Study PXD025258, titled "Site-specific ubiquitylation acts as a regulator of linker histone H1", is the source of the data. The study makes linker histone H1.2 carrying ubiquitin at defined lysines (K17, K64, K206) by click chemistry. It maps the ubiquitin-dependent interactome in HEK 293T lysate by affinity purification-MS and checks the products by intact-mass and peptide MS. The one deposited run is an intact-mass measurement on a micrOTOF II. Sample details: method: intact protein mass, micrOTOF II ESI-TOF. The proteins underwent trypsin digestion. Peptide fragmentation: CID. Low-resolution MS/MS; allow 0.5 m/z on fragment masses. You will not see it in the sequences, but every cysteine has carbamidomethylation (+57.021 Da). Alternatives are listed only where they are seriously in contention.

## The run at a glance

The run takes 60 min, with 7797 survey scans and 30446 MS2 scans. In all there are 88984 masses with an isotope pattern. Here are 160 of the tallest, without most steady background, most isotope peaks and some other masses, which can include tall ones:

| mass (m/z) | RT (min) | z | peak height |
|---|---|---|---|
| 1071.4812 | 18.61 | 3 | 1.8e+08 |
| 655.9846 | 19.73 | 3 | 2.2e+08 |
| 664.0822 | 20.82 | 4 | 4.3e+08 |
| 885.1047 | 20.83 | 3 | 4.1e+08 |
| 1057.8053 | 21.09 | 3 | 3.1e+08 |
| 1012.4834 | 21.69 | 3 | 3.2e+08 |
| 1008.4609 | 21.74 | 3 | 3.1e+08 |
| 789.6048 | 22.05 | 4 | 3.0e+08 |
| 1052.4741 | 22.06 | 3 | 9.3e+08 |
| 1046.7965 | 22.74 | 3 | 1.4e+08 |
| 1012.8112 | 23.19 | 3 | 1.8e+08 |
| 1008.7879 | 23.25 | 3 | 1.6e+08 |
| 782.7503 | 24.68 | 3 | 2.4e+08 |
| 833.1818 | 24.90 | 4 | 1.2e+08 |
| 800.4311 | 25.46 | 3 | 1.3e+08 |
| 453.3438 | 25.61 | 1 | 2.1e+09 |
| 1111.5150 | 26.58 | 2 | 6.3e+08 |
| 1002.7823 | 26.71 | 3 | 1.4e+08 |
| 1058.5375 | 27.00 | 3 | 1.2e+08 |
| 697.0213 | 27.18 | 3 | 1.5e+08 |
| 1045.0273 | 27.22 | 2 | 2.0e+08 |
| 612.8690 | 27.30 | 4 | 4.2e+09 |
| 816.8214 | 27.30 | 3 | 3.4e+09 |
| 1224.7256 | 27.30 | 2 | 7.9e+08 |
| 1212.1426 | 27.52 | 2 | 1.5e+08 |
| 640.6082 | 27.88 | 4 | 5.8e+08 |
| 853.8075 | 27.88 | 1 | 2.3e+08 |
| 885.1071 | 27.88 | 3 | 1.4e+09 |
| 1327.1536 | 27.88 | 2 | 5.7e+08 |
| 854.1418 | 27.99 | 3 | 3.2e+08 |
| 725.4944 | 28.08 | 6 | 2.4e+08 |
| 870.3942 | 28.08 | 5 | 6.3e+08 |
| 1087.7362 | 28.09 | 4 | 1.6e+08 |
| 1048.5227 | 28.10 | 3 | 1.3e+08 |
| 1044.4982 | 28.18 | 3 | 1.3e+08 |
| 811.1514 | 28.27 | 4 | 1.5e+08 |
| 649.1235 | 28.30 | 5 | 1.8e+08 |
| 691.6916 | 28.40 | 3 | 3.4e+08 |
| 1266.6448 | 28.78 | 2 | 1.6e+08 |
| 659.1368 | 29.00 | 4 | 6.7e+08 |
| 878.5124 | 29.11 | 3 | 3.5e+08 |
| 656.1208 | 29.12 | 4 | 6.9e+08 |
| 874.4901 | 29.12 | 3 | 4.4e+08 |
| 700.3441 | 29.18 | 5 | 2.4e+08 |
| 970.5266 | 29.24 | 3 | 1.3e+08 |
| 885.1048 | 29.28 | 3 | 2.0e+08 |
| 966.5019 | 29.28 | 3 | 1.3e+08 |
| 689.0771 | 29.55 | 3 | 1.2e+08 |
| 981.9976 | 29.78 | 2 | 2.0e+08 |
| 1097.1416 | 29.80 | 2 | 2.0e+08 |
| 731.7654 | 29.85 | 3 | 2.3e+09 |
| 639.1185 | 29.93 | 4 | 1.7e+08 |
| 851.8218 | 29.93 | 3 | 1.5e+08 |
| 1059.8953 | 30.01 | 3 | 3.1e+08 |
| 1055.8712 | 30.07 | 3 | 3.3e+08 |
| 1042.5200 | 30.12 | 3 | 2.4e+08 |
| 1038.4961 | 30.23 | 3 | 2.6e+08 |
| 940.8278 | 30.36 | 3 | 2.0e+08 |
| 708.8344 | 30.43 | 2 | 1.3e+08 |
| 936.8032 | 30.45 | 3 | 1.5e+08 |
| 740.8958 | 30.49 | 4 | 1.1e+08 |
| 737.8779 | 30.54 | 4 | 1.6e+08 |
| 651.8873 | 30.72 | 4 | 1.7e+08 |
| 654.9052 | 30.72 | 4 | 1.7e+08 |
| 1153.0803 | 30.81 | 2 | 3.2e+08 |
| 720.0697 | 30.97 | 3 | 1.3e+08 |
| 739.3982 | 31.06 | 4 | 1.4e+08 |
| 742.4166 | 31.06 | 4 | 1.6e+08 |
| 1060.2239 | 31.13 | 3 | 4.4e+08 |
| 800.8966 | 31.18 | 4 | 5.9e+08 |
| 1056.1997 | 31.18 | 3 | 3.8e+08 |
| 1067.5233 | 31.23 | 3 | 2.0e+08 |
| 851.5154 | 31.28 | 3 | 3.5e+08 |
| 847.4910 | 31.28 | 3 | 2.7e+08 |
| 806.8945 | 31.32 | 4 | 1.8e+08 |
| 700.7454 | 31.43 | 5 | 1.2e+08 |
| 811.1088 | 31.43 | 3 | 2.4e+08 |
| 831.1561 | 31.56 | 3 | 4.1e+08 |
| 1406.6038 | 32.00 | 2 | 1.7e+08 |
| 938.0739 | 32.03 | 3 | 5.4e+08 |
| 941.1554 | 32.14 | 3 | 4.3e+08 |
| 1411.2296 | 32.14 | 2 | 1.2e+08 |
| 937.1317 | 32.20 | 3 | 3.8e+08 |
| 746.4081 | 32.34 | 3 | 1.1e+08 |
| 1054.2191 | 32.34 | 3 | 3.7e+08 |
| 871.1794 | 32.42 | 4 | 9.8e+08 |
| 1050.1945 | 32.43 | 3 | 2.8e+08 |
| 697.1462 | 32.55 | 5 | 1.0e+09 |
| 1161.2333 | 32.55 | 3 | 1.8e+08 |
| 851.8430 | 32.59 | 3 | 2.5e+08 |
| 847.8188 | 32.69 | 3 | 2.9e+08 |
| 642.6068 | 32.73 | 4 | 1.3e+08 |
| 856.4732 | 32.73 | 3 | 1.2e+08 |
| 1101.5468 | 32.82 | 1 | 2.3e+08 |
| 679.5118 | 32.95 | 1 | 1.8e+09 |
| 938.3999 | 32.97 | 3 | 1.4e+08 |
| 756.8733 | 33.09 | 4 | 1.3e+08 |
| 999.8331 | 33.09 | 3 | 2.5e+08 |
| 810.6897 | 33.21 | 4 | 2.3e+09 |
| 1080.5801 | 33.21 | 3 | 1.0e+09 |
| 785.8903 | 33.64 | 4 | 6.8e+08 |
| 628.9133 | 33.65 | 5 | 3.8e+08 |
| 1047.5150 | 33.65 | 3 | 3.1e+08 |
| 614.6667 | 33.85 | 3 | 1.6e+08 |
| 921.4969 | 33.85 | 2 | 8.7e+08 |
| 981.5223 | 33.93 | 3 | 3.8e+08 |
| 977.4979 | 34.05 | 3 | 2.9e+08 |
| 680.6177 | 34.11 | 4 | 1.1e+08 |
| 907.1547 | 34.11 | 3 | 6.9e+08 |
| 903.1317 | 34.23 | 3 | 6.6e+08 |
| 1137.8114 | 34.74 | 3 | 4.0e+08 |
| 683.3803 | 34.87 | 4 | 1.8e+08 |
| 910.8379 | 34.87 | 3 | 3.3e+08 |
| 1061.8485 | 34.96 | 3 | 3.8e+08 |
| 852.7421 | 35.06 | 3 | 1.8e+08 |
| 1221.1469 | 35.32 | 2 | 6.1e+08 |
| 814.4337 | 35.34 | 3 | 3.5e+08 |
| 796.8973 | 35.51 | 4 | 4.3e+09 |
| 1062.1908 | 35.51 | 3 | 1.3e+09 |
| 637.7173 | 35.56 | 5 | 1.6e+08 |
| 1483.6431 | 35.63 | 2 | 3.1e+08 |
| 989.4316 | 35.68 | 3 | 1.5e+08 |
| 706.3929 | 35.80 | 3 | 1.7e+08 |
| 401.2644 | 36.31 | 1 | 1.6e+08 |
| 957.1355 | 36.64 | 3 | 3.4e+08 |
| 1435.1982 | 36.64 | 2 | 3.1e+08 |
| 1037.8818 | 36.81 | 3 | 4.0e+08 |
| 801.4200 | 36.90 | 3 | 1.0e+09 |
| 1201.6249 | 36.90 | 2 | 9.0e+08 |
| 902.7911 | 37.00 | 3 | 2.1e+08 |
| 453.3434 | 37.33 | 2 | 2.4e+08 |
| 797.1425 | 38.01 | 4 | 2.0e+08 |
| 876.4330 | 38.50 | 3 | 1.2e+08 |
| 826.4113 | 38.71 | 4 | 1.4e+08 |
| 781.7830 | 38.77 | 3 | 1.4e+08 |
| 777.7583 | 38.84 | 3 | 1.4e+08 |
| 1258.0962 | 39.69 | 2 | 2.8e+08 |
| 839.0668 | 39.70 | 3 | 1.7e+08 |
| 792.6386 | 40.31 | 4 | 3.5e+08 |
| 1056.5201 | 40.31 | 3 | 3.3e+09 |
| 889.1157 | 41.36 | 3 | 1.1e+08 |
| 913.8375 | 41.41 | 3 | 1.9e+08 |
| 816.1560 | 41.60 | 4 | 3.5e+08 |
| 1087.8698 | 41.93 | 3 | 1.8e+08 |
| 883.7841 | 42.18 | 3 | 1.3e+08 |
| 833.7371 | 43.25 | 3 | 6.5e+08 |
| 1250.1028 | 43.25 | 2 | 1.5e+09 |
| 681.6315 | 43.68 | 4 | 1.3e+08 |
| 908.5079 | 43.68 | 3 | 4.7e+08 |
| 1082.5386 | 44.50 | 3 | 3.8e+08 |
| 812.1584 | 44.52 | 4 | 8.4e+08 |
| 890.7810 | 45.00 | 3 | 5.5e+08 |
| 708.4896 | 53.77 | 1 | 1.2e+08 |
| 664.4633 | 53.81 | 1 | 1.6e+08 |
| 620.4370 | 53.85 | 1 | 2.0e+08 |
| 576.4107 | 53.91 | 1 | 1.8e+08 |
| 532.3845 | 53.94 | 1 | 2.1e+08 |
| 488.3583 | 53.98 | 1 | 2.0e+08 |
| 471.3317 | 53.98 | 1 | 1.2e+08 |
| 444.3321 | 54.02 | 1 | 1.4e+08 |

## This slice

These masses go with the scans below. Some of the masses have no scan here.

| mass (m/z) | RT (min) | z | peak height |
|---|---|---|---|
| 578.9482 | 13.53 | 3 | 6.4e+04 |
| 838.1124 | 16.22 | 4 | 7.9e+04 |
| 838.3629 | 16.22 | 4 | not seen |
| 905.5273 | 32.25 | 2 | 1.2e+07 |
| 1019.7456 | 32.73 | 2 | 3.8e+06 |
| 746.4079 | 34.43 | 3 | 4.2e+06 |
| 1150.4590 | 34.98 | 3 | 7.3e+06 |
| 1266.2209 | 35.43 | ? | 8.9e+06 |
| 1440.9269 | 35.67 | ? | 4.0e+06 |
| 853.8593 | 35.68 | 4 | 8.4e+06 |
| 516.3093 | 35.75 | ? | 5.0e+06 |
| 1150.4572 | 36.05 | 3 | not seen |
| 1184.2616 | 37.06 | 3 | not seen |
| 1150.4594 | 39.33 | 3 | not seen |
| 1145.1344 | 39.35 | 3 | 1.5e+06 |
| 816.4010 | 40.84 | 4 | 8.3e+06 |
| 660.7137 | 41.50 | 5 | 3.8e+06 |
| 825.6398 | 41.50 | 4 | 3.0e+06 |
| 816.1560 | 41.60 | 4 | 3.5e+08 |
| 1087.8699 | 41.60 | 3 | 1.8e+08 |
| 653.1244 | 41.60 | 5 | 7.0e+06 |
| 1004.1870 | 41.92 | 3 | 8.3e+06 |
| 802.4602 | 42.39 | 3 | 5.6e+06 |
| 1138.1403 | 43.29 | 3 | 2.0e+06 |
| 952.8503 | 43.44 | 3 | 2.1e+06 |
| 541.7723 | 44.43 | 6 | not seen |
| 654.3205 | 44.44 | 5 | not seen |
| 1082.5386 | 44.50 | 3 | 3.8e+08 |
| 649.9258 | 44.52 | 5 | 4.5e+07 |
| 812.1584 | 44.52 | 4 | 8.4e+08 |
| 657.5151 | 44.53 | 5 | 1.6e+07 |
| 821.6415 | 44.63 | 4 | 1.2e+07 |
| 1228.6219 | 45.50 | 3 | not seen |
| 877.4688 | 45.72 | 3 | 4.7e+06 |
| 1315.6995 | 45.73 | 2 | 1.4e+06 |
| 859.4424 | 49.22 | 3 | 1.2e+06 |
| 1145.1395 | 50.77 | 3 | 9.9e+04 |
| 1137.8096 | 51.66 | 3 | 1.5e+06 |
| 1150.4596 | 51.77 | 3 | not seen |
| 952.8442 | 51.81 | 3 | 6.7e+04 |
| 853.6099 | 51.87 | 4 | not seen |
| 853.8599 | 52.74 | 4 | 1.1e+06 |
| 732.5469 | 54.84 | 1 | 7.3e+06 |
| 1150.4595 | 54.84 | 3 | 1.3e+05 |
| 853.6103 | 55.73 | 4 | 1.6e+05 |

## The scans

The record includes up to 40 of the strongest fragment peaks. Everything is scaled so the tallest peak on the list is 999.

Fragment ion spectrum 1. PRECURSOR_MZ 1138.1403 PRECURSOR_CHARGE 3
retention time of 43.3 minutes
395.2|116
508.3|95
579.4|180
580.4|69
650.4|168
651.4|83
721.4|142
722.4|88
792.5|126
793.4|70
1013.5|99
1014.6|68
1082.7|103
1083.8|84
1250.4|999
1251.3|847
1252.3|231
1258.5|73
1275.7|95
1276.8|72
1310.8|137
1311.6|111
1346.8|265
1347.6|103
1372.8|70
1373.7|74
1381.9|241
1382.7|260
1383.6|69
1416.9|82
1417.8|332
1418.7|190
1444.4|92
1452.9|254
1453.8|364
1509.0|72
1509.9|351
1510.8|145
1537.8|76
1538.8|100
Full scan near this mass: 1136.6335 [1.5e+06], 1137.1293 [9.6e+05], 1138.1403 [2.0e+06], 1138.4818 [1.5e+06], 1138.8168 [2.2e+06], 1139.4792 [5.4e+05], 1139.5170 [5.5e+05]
Leading candidate: EPPLADN[Deamidated]LYDEDDDDEGEEEEEAAAAAIGYR (confidence 75%)
Fragment assignments:
395.2 → y3
508.3 → y4 or b5
579.4 → y5
580.4 → y5 M+1
650.4 → y6
651.4 → y6 M+1
721.4 → y7
792.5 → y8
793.4 → y8 M+1
1250.4 → y12
1251.3 → y12 M+1
1258.5 → b11
1275.7 → b22++
1310.8 → b23++
1346.8 → b24++
1373.7 → b12
1381.9 → b25++
1417.8 → b26++
1444.4 → b27-H2O++ or y26-H2O++
1452.9 → y26++ or b27++
1509.9 → b28++

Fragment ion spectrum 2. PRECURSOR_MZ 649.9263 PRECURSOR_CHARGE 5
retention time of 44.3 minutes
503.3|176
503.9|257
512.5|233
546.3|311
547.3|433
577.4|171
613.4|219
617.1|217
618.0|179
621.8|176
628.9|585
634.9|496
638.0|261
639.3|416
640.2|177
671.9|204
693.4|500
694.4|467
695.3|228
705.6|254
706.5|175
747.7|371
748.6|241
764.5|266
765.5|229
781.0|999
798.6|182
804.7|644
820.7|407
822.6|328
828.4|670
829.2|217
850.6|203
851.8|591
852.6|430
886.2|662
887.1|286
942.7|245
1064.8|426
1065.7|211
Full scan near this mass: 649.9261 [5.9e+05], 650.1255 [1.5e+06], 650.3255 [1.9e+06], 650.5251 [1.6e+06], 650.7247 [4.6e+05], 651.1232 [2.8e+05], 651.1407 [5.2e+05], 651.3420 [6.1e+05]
Leading candidate: RVEIDPSLLEDDKEMLEDLVAAAFNDAAR (confidence 99%)
Fragment assignments:
512.5 → b9++
546.3 → y5
613.4 → b5
628.9 → b16+++
671.9 → b17+++
693.4 → y6
764.5 → y7
781.0 → b20+++
820.7 → b14++
828.4 → b22+++
886.2 → b15++
942.7 → b16++
1064.8 → b18++

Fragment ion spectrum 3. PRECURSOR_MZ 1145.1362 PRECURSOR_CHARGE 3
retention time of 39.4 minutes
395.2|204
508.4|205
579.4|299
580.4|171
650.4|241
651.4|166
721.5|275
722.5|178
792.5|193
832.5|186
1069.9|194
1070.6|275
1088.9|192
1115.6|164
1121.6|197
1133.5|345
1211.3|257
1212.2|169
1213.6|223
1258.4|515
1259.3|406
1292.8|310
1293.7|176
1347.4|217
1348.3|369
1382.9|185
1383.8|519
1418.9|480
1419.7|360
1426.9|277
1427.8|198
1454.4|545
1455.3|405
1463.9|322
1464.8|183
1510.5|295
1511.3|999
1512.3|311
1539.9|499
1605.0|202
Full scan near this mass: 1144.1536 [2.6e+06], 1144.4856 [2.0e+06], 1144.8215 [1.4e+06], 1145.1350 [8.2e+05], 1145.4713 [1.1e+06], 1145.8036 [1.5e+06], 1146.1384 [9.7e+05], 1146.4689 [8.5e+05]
Leading candidate: EPPLADNLYDEDDDDEGEEEEEAAAAAIGYR and a sodium ion in place of a proton (+21.982 Da), position not fixed by the fragments (confidence 40%)
Fragment assignments:
395.2 → y3
508.4 → y4 or b5
579.4 → y5
650.4 → y6
721.5 → y7
792.5 → y8
832.5 → b8-H2O
1088.9 → y20++
1121.6 → y11
1211.3 → y22++
1292.8 → y23++
1348.3 → b24-H2O++
1383.8 → b25-H2O++
1463.9 → y26++ or b27++
1511.3 → b28-H2O++
1539.9 → b29-H2O++

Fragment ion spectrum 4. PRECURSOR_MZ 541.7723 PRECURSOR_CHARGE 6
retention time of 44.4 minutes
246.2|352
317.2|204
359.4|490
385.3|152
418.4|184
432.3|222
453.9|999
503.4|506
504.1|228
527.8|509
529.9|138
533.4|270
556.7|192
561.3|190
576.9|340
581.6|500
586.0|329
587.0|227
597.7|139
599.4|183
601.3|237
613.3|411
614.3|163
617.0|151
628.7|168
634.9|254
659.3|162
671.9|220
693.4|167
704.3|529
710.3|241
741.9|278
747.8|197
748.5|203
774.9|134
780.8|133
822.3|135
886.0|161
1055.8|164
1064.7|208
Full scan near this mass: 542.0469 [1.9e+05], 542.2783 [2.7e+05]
Same neutral mass as scan 2, at another charge and at about the same time. Recurring here: scan 2's b5, b15++, b16+++, b17+++, b18++, b20+++ and y6.
Leading candidate: RVEIDPSLLEDDKEMLEDLVAAAFNDAAR (confidence 99%)
Fragment assignments:
246.2 → y2
317.2 → y3
385.3 → b3
418.4 → y8++
432.3 → y4
453.9 → y9++
503.4 → y10++
576.9 → b10++
613.3 → b5
614.3 → b5 M+1
628.7 → b16+++
671.9 → b17+++
693.4 → y6
710.3 → b6 or b18+++
741.9 → y20+++ or b19-H2O+++
747.8 → b19+++
780.8 → b20+++
886.0 → b15++
1064.7 → b18++

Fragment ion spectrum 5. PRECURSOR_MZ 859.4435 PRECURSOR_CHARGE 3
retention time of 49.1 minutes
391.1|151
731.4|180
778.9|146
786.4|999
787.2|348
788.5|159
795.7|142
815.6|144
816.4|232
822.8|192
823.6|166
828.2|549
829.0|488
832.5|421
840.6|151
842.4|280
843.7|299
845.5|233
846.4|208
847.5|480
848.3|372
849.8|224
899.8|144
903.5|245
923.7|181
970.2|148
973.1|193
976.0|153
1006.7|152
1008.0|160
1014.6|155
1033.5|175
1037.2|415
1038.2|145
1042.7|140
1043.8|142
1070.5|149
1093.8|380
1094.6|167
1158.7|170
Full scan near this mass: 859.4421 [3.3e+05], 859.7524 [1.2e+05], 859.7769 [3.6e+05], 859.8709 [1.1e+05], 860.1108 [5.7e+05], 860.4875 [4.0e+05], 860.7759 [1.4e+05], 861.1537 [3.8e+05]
Leading candidate: TLEECLLEGLSDLTVATNLIESR (confidence 60%)
Fragment assignments:
391.1 → y3
731.4 → y6
778.9 → b14-H2O++
832.5 → y7
903.5 → y8
923.7 → b17++
1037.2 → b19++
1043.8 → y19-H2O++
1093.8 → b20++
1158.7 → b10

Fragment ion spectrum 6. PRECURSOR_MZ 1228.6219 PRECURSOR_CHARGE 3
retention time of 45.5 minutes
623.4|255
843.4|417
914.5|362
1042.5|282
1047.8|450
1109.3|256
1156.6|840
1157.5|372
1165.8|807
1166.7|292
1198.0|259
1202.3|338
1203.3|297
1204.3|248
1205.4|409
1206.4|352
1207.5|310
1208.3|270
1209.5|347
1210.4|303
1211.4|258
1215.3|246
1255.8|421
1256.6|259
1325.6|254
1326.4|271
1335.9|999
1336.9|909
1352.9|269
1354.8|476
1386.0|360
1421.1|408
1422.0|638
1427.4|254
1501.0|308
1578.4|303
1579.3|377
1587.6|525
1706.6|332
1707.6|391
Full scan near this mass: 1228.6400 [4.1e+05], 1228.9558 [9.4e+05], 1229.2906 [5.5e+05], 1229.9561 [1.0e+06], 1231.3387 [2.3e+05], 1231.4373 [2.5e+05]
Leading candidate: QLGLVPQEFNFNPFETVQQIVVNQAGYYGVER (confidence 90%)
Fragment assignments:
623.4 → y5
843.4 → y7
914.5 → y8
1042.5 → y9
1109.3 → b19++
1156.6 → y10
1157.5 → y10 M+1
1165.8 → b20++
1215.3 → b21++
1255.8 → y11
1354.8 → y12
1386.0 → b24++
1421.1 → b25++
1587.6 → y27++

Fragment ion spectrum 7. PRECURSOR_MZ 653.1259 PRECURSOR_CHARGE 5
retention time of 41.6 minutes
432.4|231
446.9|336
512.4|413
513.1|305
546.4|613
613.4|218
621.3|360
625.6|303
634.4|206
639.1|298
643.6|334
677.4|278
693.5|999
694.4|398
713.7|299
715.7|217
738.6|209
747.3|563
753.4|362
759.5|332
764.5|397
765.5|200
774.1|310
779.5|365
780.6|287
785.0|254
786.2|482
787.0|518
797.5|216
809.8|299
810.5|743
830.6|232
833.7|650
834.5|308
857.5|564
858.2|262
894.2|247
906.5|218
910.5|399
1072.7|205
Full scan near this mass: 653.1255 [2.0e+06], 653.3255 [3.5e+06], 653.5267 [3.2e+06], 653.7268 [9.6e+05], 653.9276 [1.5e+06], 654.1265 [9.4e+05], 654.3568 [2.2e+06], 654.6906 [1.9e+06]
Against scan 2, the neutral mass is about 16.00 Da heavier. Shared peaks include that scan's b5, b9++, y5, y6 and y7. Moved by the same mass, divided by the ion's charge: that scan's b15++ to 894.2, b17+++ to 677.4, b18++ to 1072.7, b22+++ to 833.7.
Leading candidate: RVEIDPSLLEDDKEM[Oxidation]LEDLVAAAFNDAAR (confidence 99%)
Fragment assignments:
432.4 → y4
512.4 → b9++
546.4 → y5
613.4 → b5
634.4 → b11++ or b16+++
677.4 → b17+++
693.5 → y6
694.4 → y6 M+1
715.7 → b18+++
738.6 → y14++
753.4 → b19+++
764.5 → y7
765.5 → y7 M+1
785.0 → y21+++
797.5 → b7
833.7 → b22+++
857.5 → b23+++
894.2 → b15++
906.5 → y9
910.5 → b8
1072.7 → b18++

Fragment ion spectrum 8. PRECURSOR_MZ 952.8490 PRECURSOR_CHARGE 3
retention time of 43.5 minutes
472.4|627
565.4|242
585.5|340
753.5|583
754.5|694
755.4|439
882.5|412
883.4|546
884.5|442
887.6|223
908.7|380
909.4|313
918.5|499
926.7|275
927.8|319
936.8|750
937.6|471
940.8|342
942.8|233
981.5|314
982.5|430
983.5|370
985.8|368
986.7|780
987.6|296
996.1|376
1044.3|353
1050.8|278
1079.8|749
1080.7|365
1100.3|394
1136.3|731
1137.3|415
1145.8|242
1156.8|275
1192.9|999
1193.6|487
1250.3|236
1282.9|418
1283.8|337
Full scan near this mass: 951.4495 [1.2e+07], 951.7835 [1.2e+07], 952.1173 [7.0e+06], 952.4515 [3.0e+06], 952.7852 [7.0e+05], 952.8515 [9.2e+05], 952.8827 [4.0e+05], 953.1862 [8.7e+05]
Leading candidate: SGSPLVIGLGMGENFIASDQLALLPVTR with an M+1 precursor (confidence 60%)
Fragment assignments:
472.4 → y4
585.5 → y5
882.5 → y8
1044.3 → b21++
1079.8 → b22++
1136.3 → b23++
1192.9 → b24++

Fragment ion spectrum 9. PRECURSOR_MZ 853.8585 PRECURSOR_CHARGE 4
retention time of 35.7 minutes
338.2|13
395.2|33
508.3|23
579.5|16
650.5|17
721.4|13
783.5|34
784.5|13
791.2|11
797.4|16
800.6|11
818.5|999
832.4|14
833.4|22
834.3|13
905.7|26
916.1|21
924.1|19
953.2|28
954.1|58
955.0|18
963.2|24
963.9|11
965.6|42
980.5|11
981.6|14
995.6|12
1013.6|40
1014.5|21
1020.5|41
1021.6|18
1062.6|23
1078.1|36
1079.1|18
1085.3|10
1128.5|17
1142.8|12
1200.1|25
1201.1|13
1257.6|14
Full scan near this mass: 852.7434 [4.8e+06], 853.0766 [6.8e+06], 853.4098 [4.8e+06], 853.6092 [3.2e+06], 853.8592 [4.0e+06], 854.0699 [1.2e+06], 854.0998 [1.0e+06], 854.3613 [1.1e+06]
Leading candidate: EPPLADNLYDEDDDDEGEEEEEAAAAAIGYR with an M+1 precursor (confidence 90%)
Fragment assignments:
395.2 → y3
783.5 → y15++
833.4 → b8-NH3
834.3 → b8-NH3 M+1
905.7 → y17++
954.1 → y18-H2O++
963.2 → y18++
1013.6 → b9
1014.5 → b9 M+1
1020.5 → y19++
1078.1 → y20++
1200.1 → y22++

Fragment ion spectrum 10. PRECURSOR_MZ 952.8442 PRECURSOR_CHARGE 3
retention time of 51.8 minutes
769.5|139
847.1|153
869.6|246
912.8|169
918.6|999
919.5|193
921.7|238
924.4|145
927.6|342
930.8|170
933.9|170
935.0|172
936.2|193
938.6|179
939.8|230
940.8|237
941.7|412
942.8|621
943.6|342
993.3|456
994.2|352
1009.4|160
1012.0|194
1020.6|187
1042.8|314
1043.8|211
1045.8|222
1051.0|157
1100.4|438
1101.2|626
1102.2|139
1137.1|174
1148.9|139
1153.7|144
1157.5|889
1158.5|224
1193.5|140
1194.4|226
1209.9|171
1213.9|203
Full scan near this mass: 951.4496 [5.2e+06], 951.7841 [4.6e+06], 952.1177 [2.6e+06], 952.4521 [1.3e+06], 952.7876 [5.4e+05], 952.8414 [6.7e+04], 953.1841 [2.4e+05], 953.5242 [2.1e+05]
Leading candidate: none found

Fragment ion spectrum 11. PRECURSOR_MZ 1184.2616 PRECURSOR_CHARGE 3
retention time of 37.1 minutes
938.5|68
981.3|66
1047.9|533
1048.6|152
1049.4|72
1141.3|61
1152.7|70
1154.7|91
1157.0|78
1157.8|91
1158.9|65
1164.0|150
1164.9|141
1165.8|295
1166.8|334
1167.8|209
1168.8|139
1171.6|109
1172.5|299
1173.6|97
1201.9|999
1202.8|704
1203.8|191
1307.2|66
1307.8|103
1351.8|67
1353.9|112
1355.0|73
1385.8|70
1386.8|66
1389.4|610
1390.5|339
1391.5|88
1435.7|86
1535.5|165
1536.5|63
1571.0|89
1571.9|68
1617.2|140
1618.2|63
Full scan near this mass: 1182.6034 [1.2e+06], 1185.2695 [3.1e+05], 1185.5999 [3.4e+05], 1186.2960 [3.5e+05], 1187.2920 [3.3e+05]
Leading candidate: LANSGQLLTTSQNALALMADGEDANLQSQLYTAK (confidence 60%)
Fragment assignments:
938.5 → y8
1165.8 → y10
1307.2 → b26++
1351.8 → y12
1535.5 → b30++
1617.2 → b31++

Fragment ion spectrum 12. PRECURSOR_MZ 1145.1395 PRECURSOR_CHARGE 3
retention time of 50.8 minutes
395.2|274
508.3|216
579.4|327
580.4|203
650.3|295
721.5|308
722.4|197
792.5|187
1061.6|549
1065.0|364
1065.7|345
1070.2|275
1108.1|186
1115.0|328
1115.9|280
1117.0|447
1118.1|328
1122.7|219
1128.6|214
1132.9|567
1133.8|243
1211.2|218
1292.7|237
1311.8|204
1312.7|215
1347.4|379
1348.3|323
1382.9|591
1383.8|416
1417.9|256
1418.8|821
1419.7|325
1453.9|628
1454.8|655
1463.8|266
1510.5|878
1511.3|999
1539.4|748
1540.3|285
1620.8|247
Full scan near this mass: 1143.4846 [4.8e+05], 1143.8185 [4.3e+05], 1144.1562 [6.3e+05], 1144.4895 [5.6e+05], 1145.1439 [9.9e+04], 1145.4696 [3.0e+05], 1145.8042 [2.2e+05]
Leading candidate: EPPLADNLYDEDDDDEGEEEEEAAAAAIGYR + a sodium ion in place of a proton (+21.982 Da) (site open) (confidence 40%)
Fragment assignments:
395.2 → y3
508.3 → y4 or b5
579.4 → y5
650.3 → y6
721.5 → y7
792.5 → y8
1128.6 → b10
1211.2 → y22++
1292.7 → y23++
1312.7 → b23-H2O++
1454.8 → b27-H2O++ or y26-H2O++
1463.8 → y26++ or b27++
1511.3 → b28-H2O++

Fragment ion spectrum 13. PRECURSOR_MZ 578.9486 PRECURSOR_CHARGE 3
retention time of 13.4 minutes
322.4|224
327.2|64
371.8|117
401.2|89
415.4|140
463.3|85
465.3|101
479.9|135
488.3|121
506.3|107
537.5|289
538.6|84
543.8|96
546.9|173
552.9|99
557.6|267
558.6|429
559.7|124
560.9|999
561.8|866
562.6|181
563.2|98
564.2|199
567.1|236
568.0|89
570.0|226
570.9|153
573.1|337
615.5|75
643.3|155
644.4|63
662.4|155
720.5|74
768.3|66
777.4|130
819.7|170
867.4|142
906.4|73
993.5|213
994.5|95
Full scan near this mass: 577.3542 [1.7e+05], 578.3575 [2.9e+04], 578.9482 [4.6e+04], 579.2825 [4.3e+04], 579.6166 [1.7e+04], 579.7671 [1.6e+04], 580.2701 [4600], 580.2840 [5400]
Leading candidate: PPTPLHVSEDSSSPER (confidence 99%)
Fragment assignments:
322.4 → b6++
371.8 → b7++
401.2 → y3
415.4 → b8++
479.9 → b9++
488.3 → y4
506.3 → b5
537.5 → b10++
546.9 → y10++ or y15+++
573.1 → prec-H2O+++
643.3 → b6
662.4 → y6
720.5 → y13++
777.4 → y7
819.7 → y15++
906.4 → y8
993.5 → y9
994.5 → y9 M+1

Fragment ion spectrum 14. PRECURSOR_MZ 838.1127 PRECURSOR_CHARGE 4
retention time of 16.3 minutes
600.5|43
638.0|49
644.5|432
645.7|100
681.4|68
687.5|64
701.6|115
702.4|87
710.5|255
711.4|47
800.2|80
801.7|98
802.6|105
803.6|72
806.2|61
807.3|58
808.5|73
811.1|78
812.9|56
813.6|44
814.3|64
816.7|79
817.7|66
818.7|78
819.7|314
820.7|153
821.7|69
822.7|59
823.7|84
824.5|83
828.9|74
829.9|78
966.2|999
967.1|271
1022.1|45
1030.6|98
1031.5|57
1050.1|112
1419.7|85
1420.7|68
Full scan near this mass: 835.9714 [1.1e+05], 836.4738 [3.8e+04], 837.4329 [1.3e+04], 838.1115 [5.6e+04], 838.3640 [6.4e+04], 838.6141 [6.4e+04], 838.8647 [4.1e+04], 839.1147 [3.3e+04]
Leading candidate: MAEENKWTDNAEPTEDSSDYHVTTSQHAR (confidence 90%)
Fragment assignments:
600.5 → y10++
644.5 → y17+++
687.5 → y18+++
701.6 → y12++ or b12-H2O++
710.5 → b12++
802.6 → y14++
966.2 → y17++
1030.6 → y18++
1050.1 → y27+++
1419.7 → b12
1420.7 → b12 M+1

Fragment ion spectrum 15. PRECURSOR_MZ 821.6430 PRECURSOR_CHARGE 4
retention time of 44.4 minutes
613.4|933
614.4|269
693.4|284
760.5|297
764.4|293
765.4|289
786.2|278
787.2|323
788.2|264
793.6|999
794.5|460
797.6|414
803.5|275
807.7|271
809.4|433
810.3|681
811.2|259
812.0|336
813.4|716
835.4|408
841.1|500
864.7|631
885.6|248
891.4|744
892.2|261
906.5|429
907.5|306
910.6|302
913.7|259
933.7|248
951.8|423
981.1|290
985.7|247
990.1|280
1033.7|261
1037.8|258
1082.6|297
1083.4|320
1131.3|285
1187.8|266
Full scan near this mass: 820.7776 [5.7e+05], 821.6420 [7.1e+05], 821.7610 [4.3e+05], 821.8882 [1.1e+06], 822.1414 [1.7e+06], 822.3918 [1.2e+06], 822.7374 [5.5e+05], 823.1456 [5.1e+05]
Compared with scan 2, the neutral mass is about 37.95 Da heavier. Shared peaks include that scan's b5, y6 and y7. Shifted by that mass, divided by the ion's charge: scan 2's b18++ to 1083.4, b20+++ to 793.6, b22+++ to 841.1.
Leading candidate: RVEIDPSLLEDDKEMLEDLVAAAFNDAAR + a calcium ion in place of two protons (+37.947 Da) (site open) (confidence 90%)
Fragment assignments:
613.4 → b5
614.4 → b5 M+1
693.4 → y6
760.5 → b19+++
764.4 → y7
793.6 → b20+++
797.6 → b7
835.4 → y8
841.1 → b22+++
864.7 → b23+++
891.4 → y24+++
906.5 → y9
907.5 → y9 M+1
910.6 → b8
913.7 → b24+++
951.8 → y17++ or b25+++
990.1 → b26+++
1083.4 → b18++
1131.3 → y20++ or b19-H2O++
1187.8 → y21++

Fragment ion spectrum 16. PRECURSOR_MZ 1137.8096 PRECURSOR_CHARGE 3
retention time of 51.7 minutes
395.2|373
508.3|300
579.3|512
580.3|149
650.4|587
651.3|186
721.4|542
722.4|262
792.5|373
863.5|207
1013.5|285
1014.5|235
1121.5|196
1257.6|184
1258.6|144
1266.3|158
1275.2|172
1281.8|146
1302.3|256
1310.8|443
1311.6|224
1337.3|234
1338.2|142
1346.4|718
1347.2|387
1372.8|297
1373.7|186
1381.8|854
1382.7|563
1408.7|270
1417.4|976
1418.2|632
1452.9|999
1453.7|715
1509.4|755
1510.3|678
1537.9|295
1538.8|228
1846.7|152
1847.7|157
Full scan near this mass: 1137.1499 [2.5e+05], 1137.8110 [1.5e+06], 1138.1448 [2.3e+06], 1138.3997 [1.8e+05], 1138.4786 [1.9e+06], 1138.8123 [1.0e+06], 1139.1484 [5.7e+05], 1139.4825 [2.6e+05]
Leading candidate: EPPLADNLYDEDDDDEGEEEEEAAAAAIGYR (confidence 90%)
Fragment assignments:
395.2 → y3
508.3 → y4 or b5
579.3 → y5
580.3 → y5 M+1
650.4 → y6
651.3 → y6 M+1
721.4 → y7
722.4 → y7 M+1
792.5 → y8
863.5 → y9
1013.5 → b9
1121.5 → y11
1257.6 → b11
1258.6 → b11 M+1
1266.3 → b22-H2O++
1275.2 → b22++
1281.8 → y23++
1310.8 → b23++
1337.3 → b24-H2O++
1346.4 → b24++
1372.8 → b25-H2O++ or b12
1381.8 → b25++
1417.4 → b26++
1452.9 → y26++ or b27++
1509.4 → b28++
1537.9 → b29++
1846.7 → b16
1847.7 → b16 M+1

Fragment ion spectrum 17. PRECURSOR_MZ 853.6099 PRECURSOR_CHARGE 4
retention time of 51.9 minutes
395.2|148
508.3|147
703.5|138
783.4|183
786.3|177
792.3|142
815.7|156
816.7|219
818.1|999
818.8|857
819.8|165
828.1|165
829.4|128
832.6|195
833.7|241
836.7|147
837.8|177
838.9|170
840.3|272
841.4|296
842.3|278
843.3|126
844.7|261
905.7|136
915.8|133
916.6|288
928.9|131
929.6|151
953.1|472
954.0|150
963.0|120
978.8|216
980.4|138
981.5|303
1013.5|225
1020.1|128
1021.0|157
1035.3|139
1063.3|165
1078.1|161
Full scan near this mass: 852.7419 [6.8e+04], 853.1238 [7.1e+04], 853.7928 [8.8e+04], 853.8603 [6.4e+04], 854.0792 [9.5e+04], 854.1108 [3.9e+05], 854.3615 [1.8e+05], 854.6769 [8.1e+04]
The same neutral mass as scan 16, in a different charge state and at about the same time. Shared peaks include that scan's b9, y3 and y8.
Leading candidate: EPPLADNLYDEDDDDEGEEEEEAAAAAIGYR (confidence 90%)
Fragment assignments:
395.2 → y3
508.3 → y4 or b5
783.4 → y15++
792.3 → y8
905.7 → y17++
963.0 → y18++
1013.5 → b9
1078.1 → y20++

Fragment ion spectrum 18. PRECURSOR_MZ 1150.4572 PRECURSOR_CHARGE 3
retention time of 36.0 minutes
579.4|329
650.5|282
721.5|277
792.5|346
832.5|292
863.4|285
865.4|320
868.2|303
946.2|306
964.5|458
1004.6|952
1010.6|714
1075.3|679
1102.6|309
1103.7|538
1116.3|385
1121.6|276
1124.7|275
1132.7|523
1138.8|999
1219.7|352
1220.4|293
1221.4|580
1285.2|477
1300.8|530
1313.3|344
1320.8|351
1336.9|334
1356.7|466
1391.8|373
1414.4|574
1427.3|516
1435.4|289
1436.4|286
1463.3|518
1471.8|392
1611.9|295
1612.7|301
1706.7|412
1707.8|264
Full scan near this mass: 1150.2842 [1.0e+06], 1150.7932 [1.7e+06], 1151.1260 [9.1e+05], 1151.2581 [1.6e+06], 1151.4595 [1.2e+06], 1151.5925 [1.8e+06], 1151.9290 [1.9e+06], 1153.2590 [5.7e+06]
Leading candidate: EPPLADNLYDEDDDDEGEEEEEAAAAAIGYR, carrying a calcium ion in place of two protons (+37.947 Da) at an undetermined site (confidence 40%)
Fragment assignments:
579.4 → y5
650.5 → y6
721.5 → y7
792.5 → y8
832.5 → b8-H2O
863.4 → y9
1121.6 → y11
1285.2 → b22-H2O++
1300.8 → y23++
1391.8 → b25-H2O++
1414.4 → y25++
1427.3 → b26-H2O++
1471.8 → y26++ or b27++
1611.9 → y29++

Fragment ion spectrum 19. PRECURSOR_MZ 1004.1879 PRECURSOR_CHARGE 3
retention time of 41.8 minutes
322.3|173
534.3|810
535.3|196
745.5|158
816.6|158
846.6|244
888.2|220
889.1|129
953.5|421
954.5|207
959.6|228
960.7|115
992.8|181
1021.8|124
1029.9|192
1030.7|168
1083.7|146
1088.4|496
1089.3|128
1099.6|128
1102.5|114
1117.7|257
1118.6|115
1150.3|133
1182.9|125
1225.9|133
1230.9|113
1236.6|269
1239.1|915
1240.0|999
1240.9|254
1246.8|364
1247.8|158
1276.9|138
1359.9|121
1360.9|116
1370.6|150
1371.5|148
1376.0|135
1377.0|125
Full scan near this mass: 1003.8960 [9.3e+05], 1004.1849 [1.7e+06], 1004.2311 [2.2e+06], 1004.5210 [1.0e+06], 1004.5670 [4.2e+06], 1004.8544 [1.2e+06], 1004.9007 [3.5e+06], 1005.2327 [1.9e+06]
Leading candidate: [Gln->pyro-Glu]-QVEEAGDKLPADDKTAIESALTALETALK (confidence 90%)
Fragment assignments:
322.3 → b3-H2O
745.5 → y7
846.6 → y8
888.2 → y17++
953.5 → b9
954.5 → b9 M+1
959.6 → y9
960.7 → y9 M+1
1029.9 → y20++
1030.7 → y10
1099.6 → y11-H2O
1117.7 → y11
1118.6 → y11 M+1
1150.3 → y22++
1225.9 → b24++
1236.6 → b12
1246.8 → y12
1247.8 → y12 M+1
1359.9 → y13
1360.9 → y13 M+1

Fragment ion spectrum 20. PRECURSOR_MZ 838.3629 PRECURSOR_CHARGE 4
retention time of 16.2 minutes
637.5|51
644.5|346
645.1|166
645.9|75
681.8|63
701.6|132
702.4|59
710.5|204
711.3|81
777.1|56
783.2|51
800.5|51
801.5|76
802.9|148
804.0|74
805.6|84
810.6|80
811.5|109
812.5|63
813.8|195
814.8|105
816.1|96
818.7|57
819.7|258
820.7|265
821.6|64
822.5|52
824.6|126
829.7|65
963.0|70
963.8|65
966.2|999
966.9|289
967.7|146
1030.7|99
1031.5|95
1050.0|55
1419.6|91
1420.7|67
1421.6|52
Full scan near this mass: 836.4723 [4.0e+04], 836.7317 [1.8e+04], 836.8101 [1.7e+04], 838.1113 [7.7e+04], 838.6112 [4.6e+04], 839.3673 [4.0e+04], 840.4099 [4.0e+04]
Leading candidate: MAEENKWTDNAEPTEDSSDYHVTTSQHAR with an M+1 precursor (confidence 85%)
Fragment assignments:
644.5 → y17+++
710.5 → b12++
800.5 → y7
966.2 → y17++
1030.7 → y18++
1050.0 → y27+++
1419.6 → b12
1420.7 → b12 M+1

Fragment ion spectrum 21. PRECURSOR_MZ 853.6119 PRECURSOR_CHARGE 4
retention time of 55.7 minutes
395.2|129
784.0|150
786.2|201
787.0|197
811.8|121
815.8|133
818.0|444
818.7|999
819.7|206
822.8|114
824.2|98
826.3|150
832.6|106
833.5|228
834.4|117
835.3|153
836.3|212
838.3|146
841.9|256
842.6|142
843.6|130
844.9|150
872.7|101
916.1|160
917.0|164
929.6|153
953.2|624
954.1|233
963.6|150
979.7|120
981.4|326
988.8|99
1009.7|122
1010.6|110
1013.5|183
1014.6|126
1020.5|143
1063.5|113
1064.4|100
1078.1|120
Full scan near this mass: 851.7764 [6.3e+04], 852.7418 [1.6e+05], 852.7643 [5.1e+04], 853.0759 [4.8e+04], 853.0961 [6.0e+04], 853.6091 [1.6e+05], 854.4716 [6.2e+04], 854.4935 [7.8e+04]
Same precursor as scan 17, but 4 min later. Recurring here: that scan's b9, y3 and y20++.
Leading candidate: EPPLADNLYDEDDDDEGEEEEEAAAAAIGYR (confidence 60%)
Fragment assignments:
395.2 → y3
833.5 → b8-NH3
834.4 → b8-NH3 M+1
1013.5 → b9
1014.6 → b9 M+1
1020.5 → y19++
1078.1 → y20++

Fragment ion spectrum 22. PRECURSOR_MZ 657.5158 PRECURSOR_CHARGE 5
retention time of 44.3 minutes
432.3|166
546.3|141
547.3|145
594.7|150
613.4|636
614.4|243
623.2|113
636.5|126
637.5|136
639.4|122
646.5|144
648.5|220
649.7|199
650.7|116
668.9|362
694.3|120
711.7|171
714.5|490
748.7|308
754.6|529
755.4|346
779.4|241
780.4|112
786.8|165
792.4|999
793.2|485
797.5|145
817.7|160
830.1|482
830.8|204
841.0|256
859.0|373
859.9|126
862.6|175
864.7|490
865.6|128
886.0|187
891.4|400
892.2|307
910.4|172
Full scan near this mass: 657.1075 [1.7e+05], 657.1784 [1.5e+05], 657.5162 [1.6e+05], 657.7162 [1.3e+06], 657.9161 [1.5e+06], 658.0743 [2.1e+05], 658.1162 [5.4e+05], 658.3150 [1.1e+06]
The same neutral mass as scan 15, in a different charge state and at about the same time. A modification may sit on another residue here, which would move the fragments between the two sites. Recurring here: that scan's b5, b7, b8, b22+++, b23+++ and y24+++.
Leading candidate: RVEIDPSLLEDDKEMLEDLVAAAFNDAAR and a calcium ion in place of two protons (+37.947 Da), position not fixed by the fragments (confidence 90%)
Fragment assignments:
432.3 → y4
546.3 → y5
613.4 → b5
614.4 → b5 M+1
636.5 → y12++
711.7 → y19+++
754.6 → y20+++
779.4 → b7-H2O
780.4 → b7-H2O M+1
792.4 → y21+++
797.5 → b7
830.1 → y22+++
841.0 → b22+++
859.0 → y23+++
864.7 → b23+++
886.0 → b15++
891.4 → y24+++
910.4 → b8

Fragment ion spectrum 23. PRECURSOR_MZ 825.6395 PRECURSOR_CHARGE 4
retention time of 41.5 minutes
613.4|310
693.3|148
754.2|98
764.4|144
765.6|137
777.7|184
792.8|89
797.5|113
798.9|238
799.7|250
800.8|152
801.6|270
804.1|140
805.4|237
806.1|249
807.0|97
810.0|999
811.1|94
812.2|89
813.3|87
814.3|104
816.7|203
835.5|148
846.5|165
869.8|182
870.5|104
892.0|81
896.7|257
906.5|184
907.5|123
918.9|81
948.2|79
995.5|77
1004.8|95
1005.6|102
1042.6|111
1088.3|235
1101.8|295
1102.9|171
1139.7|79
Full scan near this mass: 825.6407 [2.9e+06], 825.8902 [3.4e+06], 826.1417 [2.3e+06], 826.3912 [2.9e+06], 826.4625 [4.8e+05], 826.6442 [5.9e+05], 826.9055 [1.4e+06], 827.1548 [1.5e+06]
Leading candidate: RVEIDPSLLEDDKEM[Oxidation]LEDLVAAAFNDAAR plus a calcium ion in place of two protons (+37.947 Da), site not determined (confidence 40%)
Fragment assignments:
613.4 → b5
693.3 → y6
764.4 → y7
797.5 → b7 or y21+++
835.5 → y8
906.5 → y9
907.5 → y9 M+1
1005.6 → y10

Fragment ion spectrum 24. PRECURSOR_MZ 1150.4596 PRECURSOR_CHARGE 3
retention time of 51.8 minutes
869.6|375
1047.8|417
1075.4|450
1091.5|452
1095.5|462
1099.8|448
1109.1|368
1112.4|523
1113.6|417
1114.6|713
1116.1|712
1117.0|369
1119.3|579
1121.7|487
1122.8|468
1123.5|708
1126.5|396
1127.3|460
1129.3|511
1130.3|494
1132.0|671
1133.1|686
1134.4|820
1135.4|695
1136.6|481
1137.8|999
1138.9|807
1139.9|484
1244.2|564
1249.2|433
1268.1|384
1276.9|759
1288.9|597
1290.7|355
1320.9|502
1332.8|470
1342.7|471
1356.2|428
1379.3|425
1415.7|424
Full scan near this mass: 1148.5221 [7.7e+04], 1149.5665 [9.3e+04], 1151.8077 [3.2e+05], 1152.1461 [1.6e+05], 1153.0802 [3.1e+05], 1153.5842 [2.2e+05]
Leading candidate: EPPLADNLYDEDDDDEGEEEEEAAAAAIGYR plus a calcium ion in place of two protons (+37.947 Da), site not determined (confidence 25%)
Fragment assignments:
1121.7 → y11

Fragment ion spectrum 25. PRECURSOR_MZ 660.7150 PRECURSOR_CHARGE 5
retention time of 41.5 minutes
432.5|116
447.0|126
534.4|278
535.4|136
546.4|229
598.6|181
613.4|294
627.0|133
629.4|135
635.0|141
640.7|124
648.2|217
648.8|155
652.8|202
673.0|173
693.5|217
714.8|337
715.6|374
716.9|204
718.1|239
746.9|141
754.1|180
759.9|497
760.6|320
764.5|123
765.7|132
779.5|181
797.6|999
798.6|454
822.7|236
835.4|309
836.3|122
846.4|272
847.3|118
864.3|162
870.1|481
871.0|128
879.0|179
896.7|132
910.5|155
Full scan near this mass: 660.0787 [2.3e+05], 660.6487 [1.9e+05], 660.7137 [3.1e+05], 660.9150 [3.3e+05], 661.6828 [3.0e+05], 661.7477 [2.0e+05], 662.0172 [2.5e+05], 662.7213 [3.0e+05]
Leading candidate: unassigned

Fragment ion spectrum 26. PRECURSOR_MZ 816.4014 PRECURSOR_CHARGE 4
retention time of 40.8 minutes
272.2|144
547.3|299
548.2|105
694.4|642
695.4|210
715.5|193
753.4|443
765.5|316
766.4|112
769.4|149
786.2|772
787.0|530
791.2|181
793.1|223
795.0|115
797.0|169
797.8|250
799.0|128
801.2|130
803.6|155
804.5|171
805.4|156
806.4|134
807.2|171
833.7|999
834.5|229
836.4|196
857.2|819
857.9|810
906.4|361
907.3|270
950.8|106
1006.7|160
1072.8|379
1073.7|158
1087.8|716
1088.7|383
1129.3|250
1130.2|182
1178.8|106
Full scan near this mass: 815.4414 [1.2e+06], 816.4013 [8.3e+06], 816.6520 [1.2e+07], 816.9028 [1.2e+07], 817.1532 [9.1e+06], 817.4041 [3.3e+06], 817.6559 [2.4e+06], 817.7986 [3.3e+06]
Compared with scan 7, the neutral mass is about 0.98 Da heavier. Shared peaks include that scan's b18++, b18+++, b19+++, b22+++ and b23+++.
Leading candidate: RVEIDPSLLEDDKEM[Oxidation]LEDLVAAAFN[Deamidated]DAAR (confidence 85%)
Fragment assignments:
547.3 → y5
548.2 → y5 M+1
694.4 → y6
695.4 → y6 M+1
715.5 → b18+++
753.4 → b19+++
765.5 → y7
766.4 → y7 M+1
769.4 → a7
786.2 → b20+++
803.6 → y15-H2O++
833.7 → b22+++
836.4 → y8
857.2 → b23+++
906.4 → b24+++
950.8 → b16++
1072.8 → b18++
1129.3 → b19++
1178.8 → b20++

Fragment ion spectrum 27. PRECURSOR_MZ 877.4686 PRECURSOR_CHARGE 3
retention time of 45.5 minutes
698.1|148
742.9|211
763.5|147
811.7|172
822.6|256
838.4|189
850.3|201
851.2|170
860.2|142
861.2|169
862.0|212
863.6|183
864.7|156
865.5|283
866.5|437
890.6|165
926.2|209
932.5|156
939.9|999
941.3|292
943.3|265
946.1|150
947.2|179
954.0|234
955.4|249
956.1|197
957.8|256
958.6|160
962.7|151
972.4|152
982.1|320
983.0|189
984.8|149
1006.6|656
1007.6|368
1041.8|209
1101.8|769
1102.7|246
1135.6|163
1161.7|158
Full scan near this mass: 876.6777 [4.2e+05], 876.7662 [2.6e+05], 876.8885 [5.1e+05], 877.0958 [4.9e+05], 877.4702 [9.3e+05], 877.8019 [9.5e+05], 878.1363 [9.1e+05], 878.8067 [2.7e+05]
Leading candidate: EISVPAAISAWLGVTEPAMYGINLK (confidence 90%)
Fragment assignments:
698.1 → b14++
763.5 → b8-H2O
838.4 → y7
962.7 → b19++
982.1 → y18++
1006.6 → y9
1007.6 → y9 M+1
1101.8 → y21++
1135.6 → y10

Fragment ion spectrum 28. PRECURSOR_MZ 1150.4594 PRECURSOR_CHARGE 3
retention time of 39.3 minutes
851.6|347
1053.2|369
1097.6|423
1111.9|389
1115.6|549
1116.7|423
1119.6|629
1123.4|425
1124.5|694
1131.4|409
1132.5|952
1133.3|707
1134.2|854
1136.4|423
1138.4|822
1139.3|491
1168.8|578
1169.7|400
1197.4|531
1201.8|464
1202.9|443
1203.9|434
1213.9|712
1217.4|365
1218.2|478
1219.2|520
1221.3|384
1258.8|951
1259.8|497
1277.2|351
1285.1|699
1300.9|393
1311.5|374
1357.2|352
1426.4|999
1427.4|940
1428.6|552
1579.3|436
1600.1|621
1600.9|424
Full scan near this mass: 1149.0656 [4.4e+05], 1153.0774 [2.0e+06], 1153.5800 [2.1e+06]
Leading candidate: EPPLADNLYDEDDDDEGEEEEEAAAAAIGYR with a calcium ion in place of two protons (+37.947 Da) (unlocalised) (confidence 40%)
Fragment assignments:
1219.2 → y22++
1300.9 → y23++
1357.2 → y24++

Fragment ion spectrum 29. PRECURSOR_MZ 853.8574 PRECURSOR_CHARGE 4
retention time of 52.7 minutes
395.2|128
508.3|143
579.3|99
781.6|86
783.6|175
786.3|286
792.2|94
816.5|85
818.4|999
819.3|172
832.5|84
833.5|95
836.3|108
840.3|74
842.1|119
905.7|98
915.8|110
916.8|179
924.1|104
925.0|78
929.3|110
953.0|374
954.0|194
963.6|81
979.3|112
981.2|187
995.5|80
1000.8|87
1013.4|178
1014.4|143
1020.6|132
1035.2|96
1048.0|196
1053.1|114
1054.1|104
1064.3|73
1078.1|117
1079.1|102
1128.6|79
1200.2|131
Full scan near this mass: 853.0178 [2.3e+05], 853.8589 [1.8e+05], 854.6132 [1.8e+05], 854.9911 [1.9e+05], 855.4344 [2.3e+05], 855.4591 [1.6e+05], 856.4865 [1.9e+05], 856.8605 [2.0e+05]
Leading candidate: EPPLADNLYDEDDDDEGEEEEEAAAAAIGYR with an M+1 precursor (confidence 70%)
Fragment assignments:
395.2 → y3
508.3 → y4 or b5
579.3 → y5
783.6 → y15++
792.2 → y8
832.5 → b8-H2O
905.7 → y17++
924.1 → b16++
995.5 → b9-H2O
1013.4 → b9
1014.4 → b9 M+1
1020.6 → y19++
1078.1 → y20++
1128.6 → b10
1200.2 → y22++

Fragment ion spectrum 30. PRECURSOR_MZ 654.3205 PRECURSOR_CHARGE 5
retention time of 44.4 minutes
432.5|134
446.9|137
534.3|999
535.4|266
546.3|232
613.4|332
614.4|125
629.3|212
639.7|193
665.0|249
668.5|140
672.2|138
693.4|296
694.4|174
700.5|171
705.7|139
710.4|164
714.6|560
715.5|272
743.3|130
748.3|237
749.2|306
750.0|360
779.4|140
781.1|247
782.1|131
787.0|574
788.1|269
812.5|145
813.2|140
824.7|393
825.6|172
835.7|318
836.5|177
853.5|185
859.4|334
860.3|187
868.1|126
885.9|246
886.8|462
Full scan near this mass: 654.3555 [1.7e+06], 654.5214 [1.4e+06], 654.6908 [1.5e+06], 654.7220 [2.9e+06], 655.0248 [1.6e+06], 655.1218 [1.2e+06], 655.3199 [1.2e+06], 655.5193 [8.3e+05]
Leading candidate: RVEIDPSLLEDDKEMLEDLVAAAFNDAAR with a sodium ion in place of a proton (+21.982 Da); the site is not settled (confidence 35%)
Fragment assignments:
432.5 → y4
546.3 → y5
613.4 → b5
614.4 → b5 M+1
693.4 → y6
694.4 → y6 M+1
710.4 → b6
749.2 → y20+++ or y14++
779.4 → b7-H2O
787.0 → y21+++
824.7 → y22+++
835.7 → y8 or b22+++
859.4 → b23+++
885.9 → b15++ or y24+++

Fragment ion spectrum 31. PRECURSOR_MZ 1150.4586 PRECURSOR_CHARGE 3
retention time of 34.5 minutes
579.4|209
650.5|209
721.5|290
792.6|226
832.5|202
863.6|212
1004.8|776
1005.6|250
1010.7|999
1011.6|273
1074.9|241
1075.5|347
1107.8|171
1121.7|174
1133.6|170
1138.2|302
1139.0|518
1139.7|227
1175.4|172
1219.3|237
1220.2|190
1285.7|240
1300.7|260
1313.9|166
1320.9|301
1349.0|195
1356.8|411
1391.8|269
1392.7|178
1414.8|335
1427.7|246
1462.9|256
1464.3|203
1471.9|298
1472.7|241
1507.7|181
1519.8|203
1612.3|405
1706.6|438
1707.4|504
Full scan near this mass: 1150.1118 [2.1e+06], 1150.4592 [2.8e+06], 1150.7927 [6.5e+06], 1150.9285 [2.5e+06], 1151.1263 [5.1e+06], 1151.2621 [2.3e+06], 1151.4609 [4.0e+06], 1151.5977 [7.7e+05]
Leading candidate: EPPLADNLYDEDDDDEGEEEEEAAAAAIGYR + a calcium ion in place of two protons (+37.947 Da) (site open) (confidence 40%)
Fragment assignments:
579.4 → y5
650.5 → y6
721.5 → y7
792.6 → y8
832.5 → b8-H2O
863.6 → y9
1121.7 → y11
1219.3 → y22++
1300.7 → y23++
1356.8 → y24++
1471.9 → y26++ or b27++
1612.3 → y29++

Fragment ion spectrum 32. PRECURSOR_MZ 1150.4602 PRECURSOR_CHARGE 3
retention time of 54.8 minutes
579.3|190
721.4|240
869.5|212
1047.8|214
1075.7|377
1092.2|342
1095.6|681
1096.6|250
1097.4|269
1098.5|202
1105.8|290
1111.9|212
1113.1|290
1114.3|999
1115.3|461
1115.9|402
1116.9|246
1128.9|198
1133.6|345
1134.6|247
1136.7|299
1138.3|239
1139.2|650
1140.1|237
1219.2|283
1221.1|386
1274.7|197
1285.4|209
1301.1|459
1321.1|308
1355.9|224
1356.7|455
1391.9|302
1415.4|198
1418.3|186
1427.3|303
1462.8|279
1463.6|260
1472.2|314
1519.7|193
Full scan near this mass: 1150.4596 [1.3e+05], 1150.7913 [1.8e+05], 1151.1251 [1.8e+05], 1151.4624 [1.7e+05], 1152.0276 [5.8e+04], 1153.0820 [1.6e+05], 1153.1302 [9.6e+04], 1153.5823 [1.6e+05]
Leading candidate: EPPLADNLYDEDDDDEGEEEEEAAAAAIGYR, carrying a calcium ion in place of two protons (+37.947 Da) at an undetermined site (confidence 40%)
Fragment assignments:
579.3 → y5
721.4 → y7
869.5 → b15-H2O++
1097.4 → y20++
1219.2 → y22++
1355.9 → b24-H2O++
1427.3 → b26-H2O++

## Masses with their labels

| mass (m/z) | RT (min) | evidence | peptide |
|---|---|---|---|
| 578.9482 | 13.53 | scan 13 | PPTPLHVSEDSSSPER |
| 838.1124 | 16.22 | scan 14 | MAEENKWTDNAEPTEDSSDYHVTTSQHAR |
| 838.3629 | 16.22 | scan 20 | MAEENKWTDNAEPTEDSSDYHVTTSQHAR with an M+1 precursor |
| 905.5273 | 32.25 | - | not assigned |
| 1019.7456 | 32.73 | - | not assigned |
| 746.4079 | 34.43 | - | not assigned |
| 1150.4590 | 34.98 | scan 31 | EPPLADNLYDEDDDDEGEEEEEAAAAAIGYR, carrying a calcium ion in place of two protons (+37.947 Da) at an undetermined site (only a guess) |
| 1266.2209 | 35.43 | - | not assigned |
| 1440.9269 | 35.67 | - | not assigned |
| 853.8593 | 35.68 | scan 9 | EPPLADNLYDEDDDDEGEEEEEAAAAAIGYR with an M+1 precursor |
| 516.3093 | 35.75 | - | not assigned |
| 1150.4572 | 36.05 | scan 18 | EPPLADNLYDEDDDDEGEEEEEAAAAAIGYR plus a calcium ion in place of two protons (+37.947 Da), site not determined (only a guess) |
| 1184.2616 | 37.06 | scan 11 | LANSGQLLTTSQNALALMADGEDANLQSQLYTAK (uncertain) |
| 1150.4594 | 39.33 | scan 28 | EPPLADNLYDEDDDDEGEEEEEAAAAAIGYR, carrying a calcium ion in place of two protons (+37.947 Da) at an undetermined site (only a guess) |
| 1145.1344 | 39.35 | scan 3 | EPPLADNLYDEDDDDEGEEEEEAAAAAIGYR plus a sodium ion in place of a proton (+21.982 Da), site not determined (only a guess) |
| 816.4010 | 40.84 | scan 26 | RVEIDPSLLEDDKEM[Oxidation]LEDLVAAAFN[Deamidated]DAAR |
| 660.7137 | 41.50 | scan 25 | not assigned |
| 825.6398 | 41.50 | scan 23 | RVEIDPSLLEDDKEM[Oxidation]LEDLVAAAFNDAAR + a calcium ion in place of two protons (+37.947 Da) (site open) (only a guess) |
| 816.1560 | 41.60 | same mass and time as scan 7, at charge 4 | RVEIDPSLLEDDKEM[Oxidation]LEDLVAAAFNDAAR |
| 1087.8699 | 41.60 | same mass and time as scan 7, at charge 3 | RVEIDPSLLEDDKEM[Oxidation]LEDLVAAAFNDAAR |
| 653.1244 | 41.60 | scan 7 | RVEIDPSLLEDDKEM[Oxidation]LEDLVAAAFNDAAR |
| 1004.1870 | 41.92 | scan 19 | [Gln->pyro-Glu]-QVEEAGDKLPADDKTAIESALTALETALK |
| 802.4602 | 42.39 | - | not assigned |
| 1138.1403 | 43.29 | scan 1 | EPPLADN[Deamidated]LYDEDDDDEGEEEEEAAAAAIGYR (uncertain) |
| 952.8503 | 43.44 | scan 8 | SGSPLVIGLGMGENFIASDQLALLPVTR with an M+1 precursor (uncertain) |
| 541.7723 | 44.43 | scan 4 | RVEIDPSLLEDDKEMLEDLVAAAFNDAAR |
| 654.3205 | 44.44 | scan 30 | RVEIDPSLLEDDKEMLEDLVAAAFNDAAR, carrying a sodium ion in place of a proton (+21.982 Da) at an undetermined site (only a guess) |
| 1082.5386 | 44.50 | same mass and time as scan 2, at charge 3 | RVEIDPSLLEDDKEMLEDLVAAAFNDAAR |
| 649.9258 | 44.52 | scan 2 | RVEIDPSLLEDDKEMLEDLVAAAFNDAAR |
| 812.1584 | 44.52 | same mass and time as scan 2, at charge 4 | RVEIDPSLLEDDKEMLEDLVAAAFNDAAR |
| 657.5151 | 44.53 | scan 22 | RVEIDPSLLEDDKEMLEDLVAAAFNDAAR with a calcium ion in place of two protons (+37.947 Da) (unlocalised) |
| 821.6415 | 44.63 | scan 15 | RVEIDPSLLEDDKEMLEDLVAAAFNDAAR and a calcium ion in place of two protons (+37.947 Da), position not fixed by the fragments |
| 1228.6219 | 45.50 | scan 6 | QLGLVPQEFNFNPFETVQQIVVNQAGYYGVER |
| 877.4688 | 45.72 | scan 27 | EISVPAAISAWLGVTEPAMYGINLK |
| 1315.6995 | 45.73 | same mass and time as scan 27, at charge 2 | EISVPAAISAWLGVTEPAMYGINLK |
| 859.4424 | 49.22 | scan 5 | TLEECLLEGLSDLTVATNLIESR (uncertain) |
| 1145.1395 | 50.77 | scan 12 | EPPLADNLYDEDDDDEGEEEEEAAAAAIGYR and a sodium ion in place of a proton (+21.982 Da), position not fixed by the fragments (only a guess) |
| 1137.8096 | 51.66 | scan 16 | EPPLADNLYDEDDDDEGEEEEEAAAAAIGYR |
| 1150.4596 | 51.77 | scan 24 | EPPLADNLYDEDDDDEGEEEEEAAAAAIGYR, carrying a calcium ion in place of two protons (+37.947 Da) at an undetermined site (only a guess) |
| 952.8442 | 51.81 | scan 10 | not assigned |
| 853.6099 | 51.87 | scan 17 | EPPLADNLYDEDDDDEGEEEEEAAAAAIGYR |
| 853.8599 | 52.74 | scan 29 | EPPLADNLYDEDDDDEGEEEEEAAAAAIGYR with an M+1 precursor (uncertain) |
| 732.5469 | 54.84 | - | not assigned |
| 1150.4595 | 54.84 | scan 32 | EPPLADNLYDEDDDDEGEEEEEAAAAAIGYR plus a calcium ion in place of two protons (+37.947 Da), site not determined (only a guess) |
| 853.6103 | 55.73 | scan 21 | EPPLADNLYDEDDDDEGEEEEEAAAAAIGYR (uncertain) |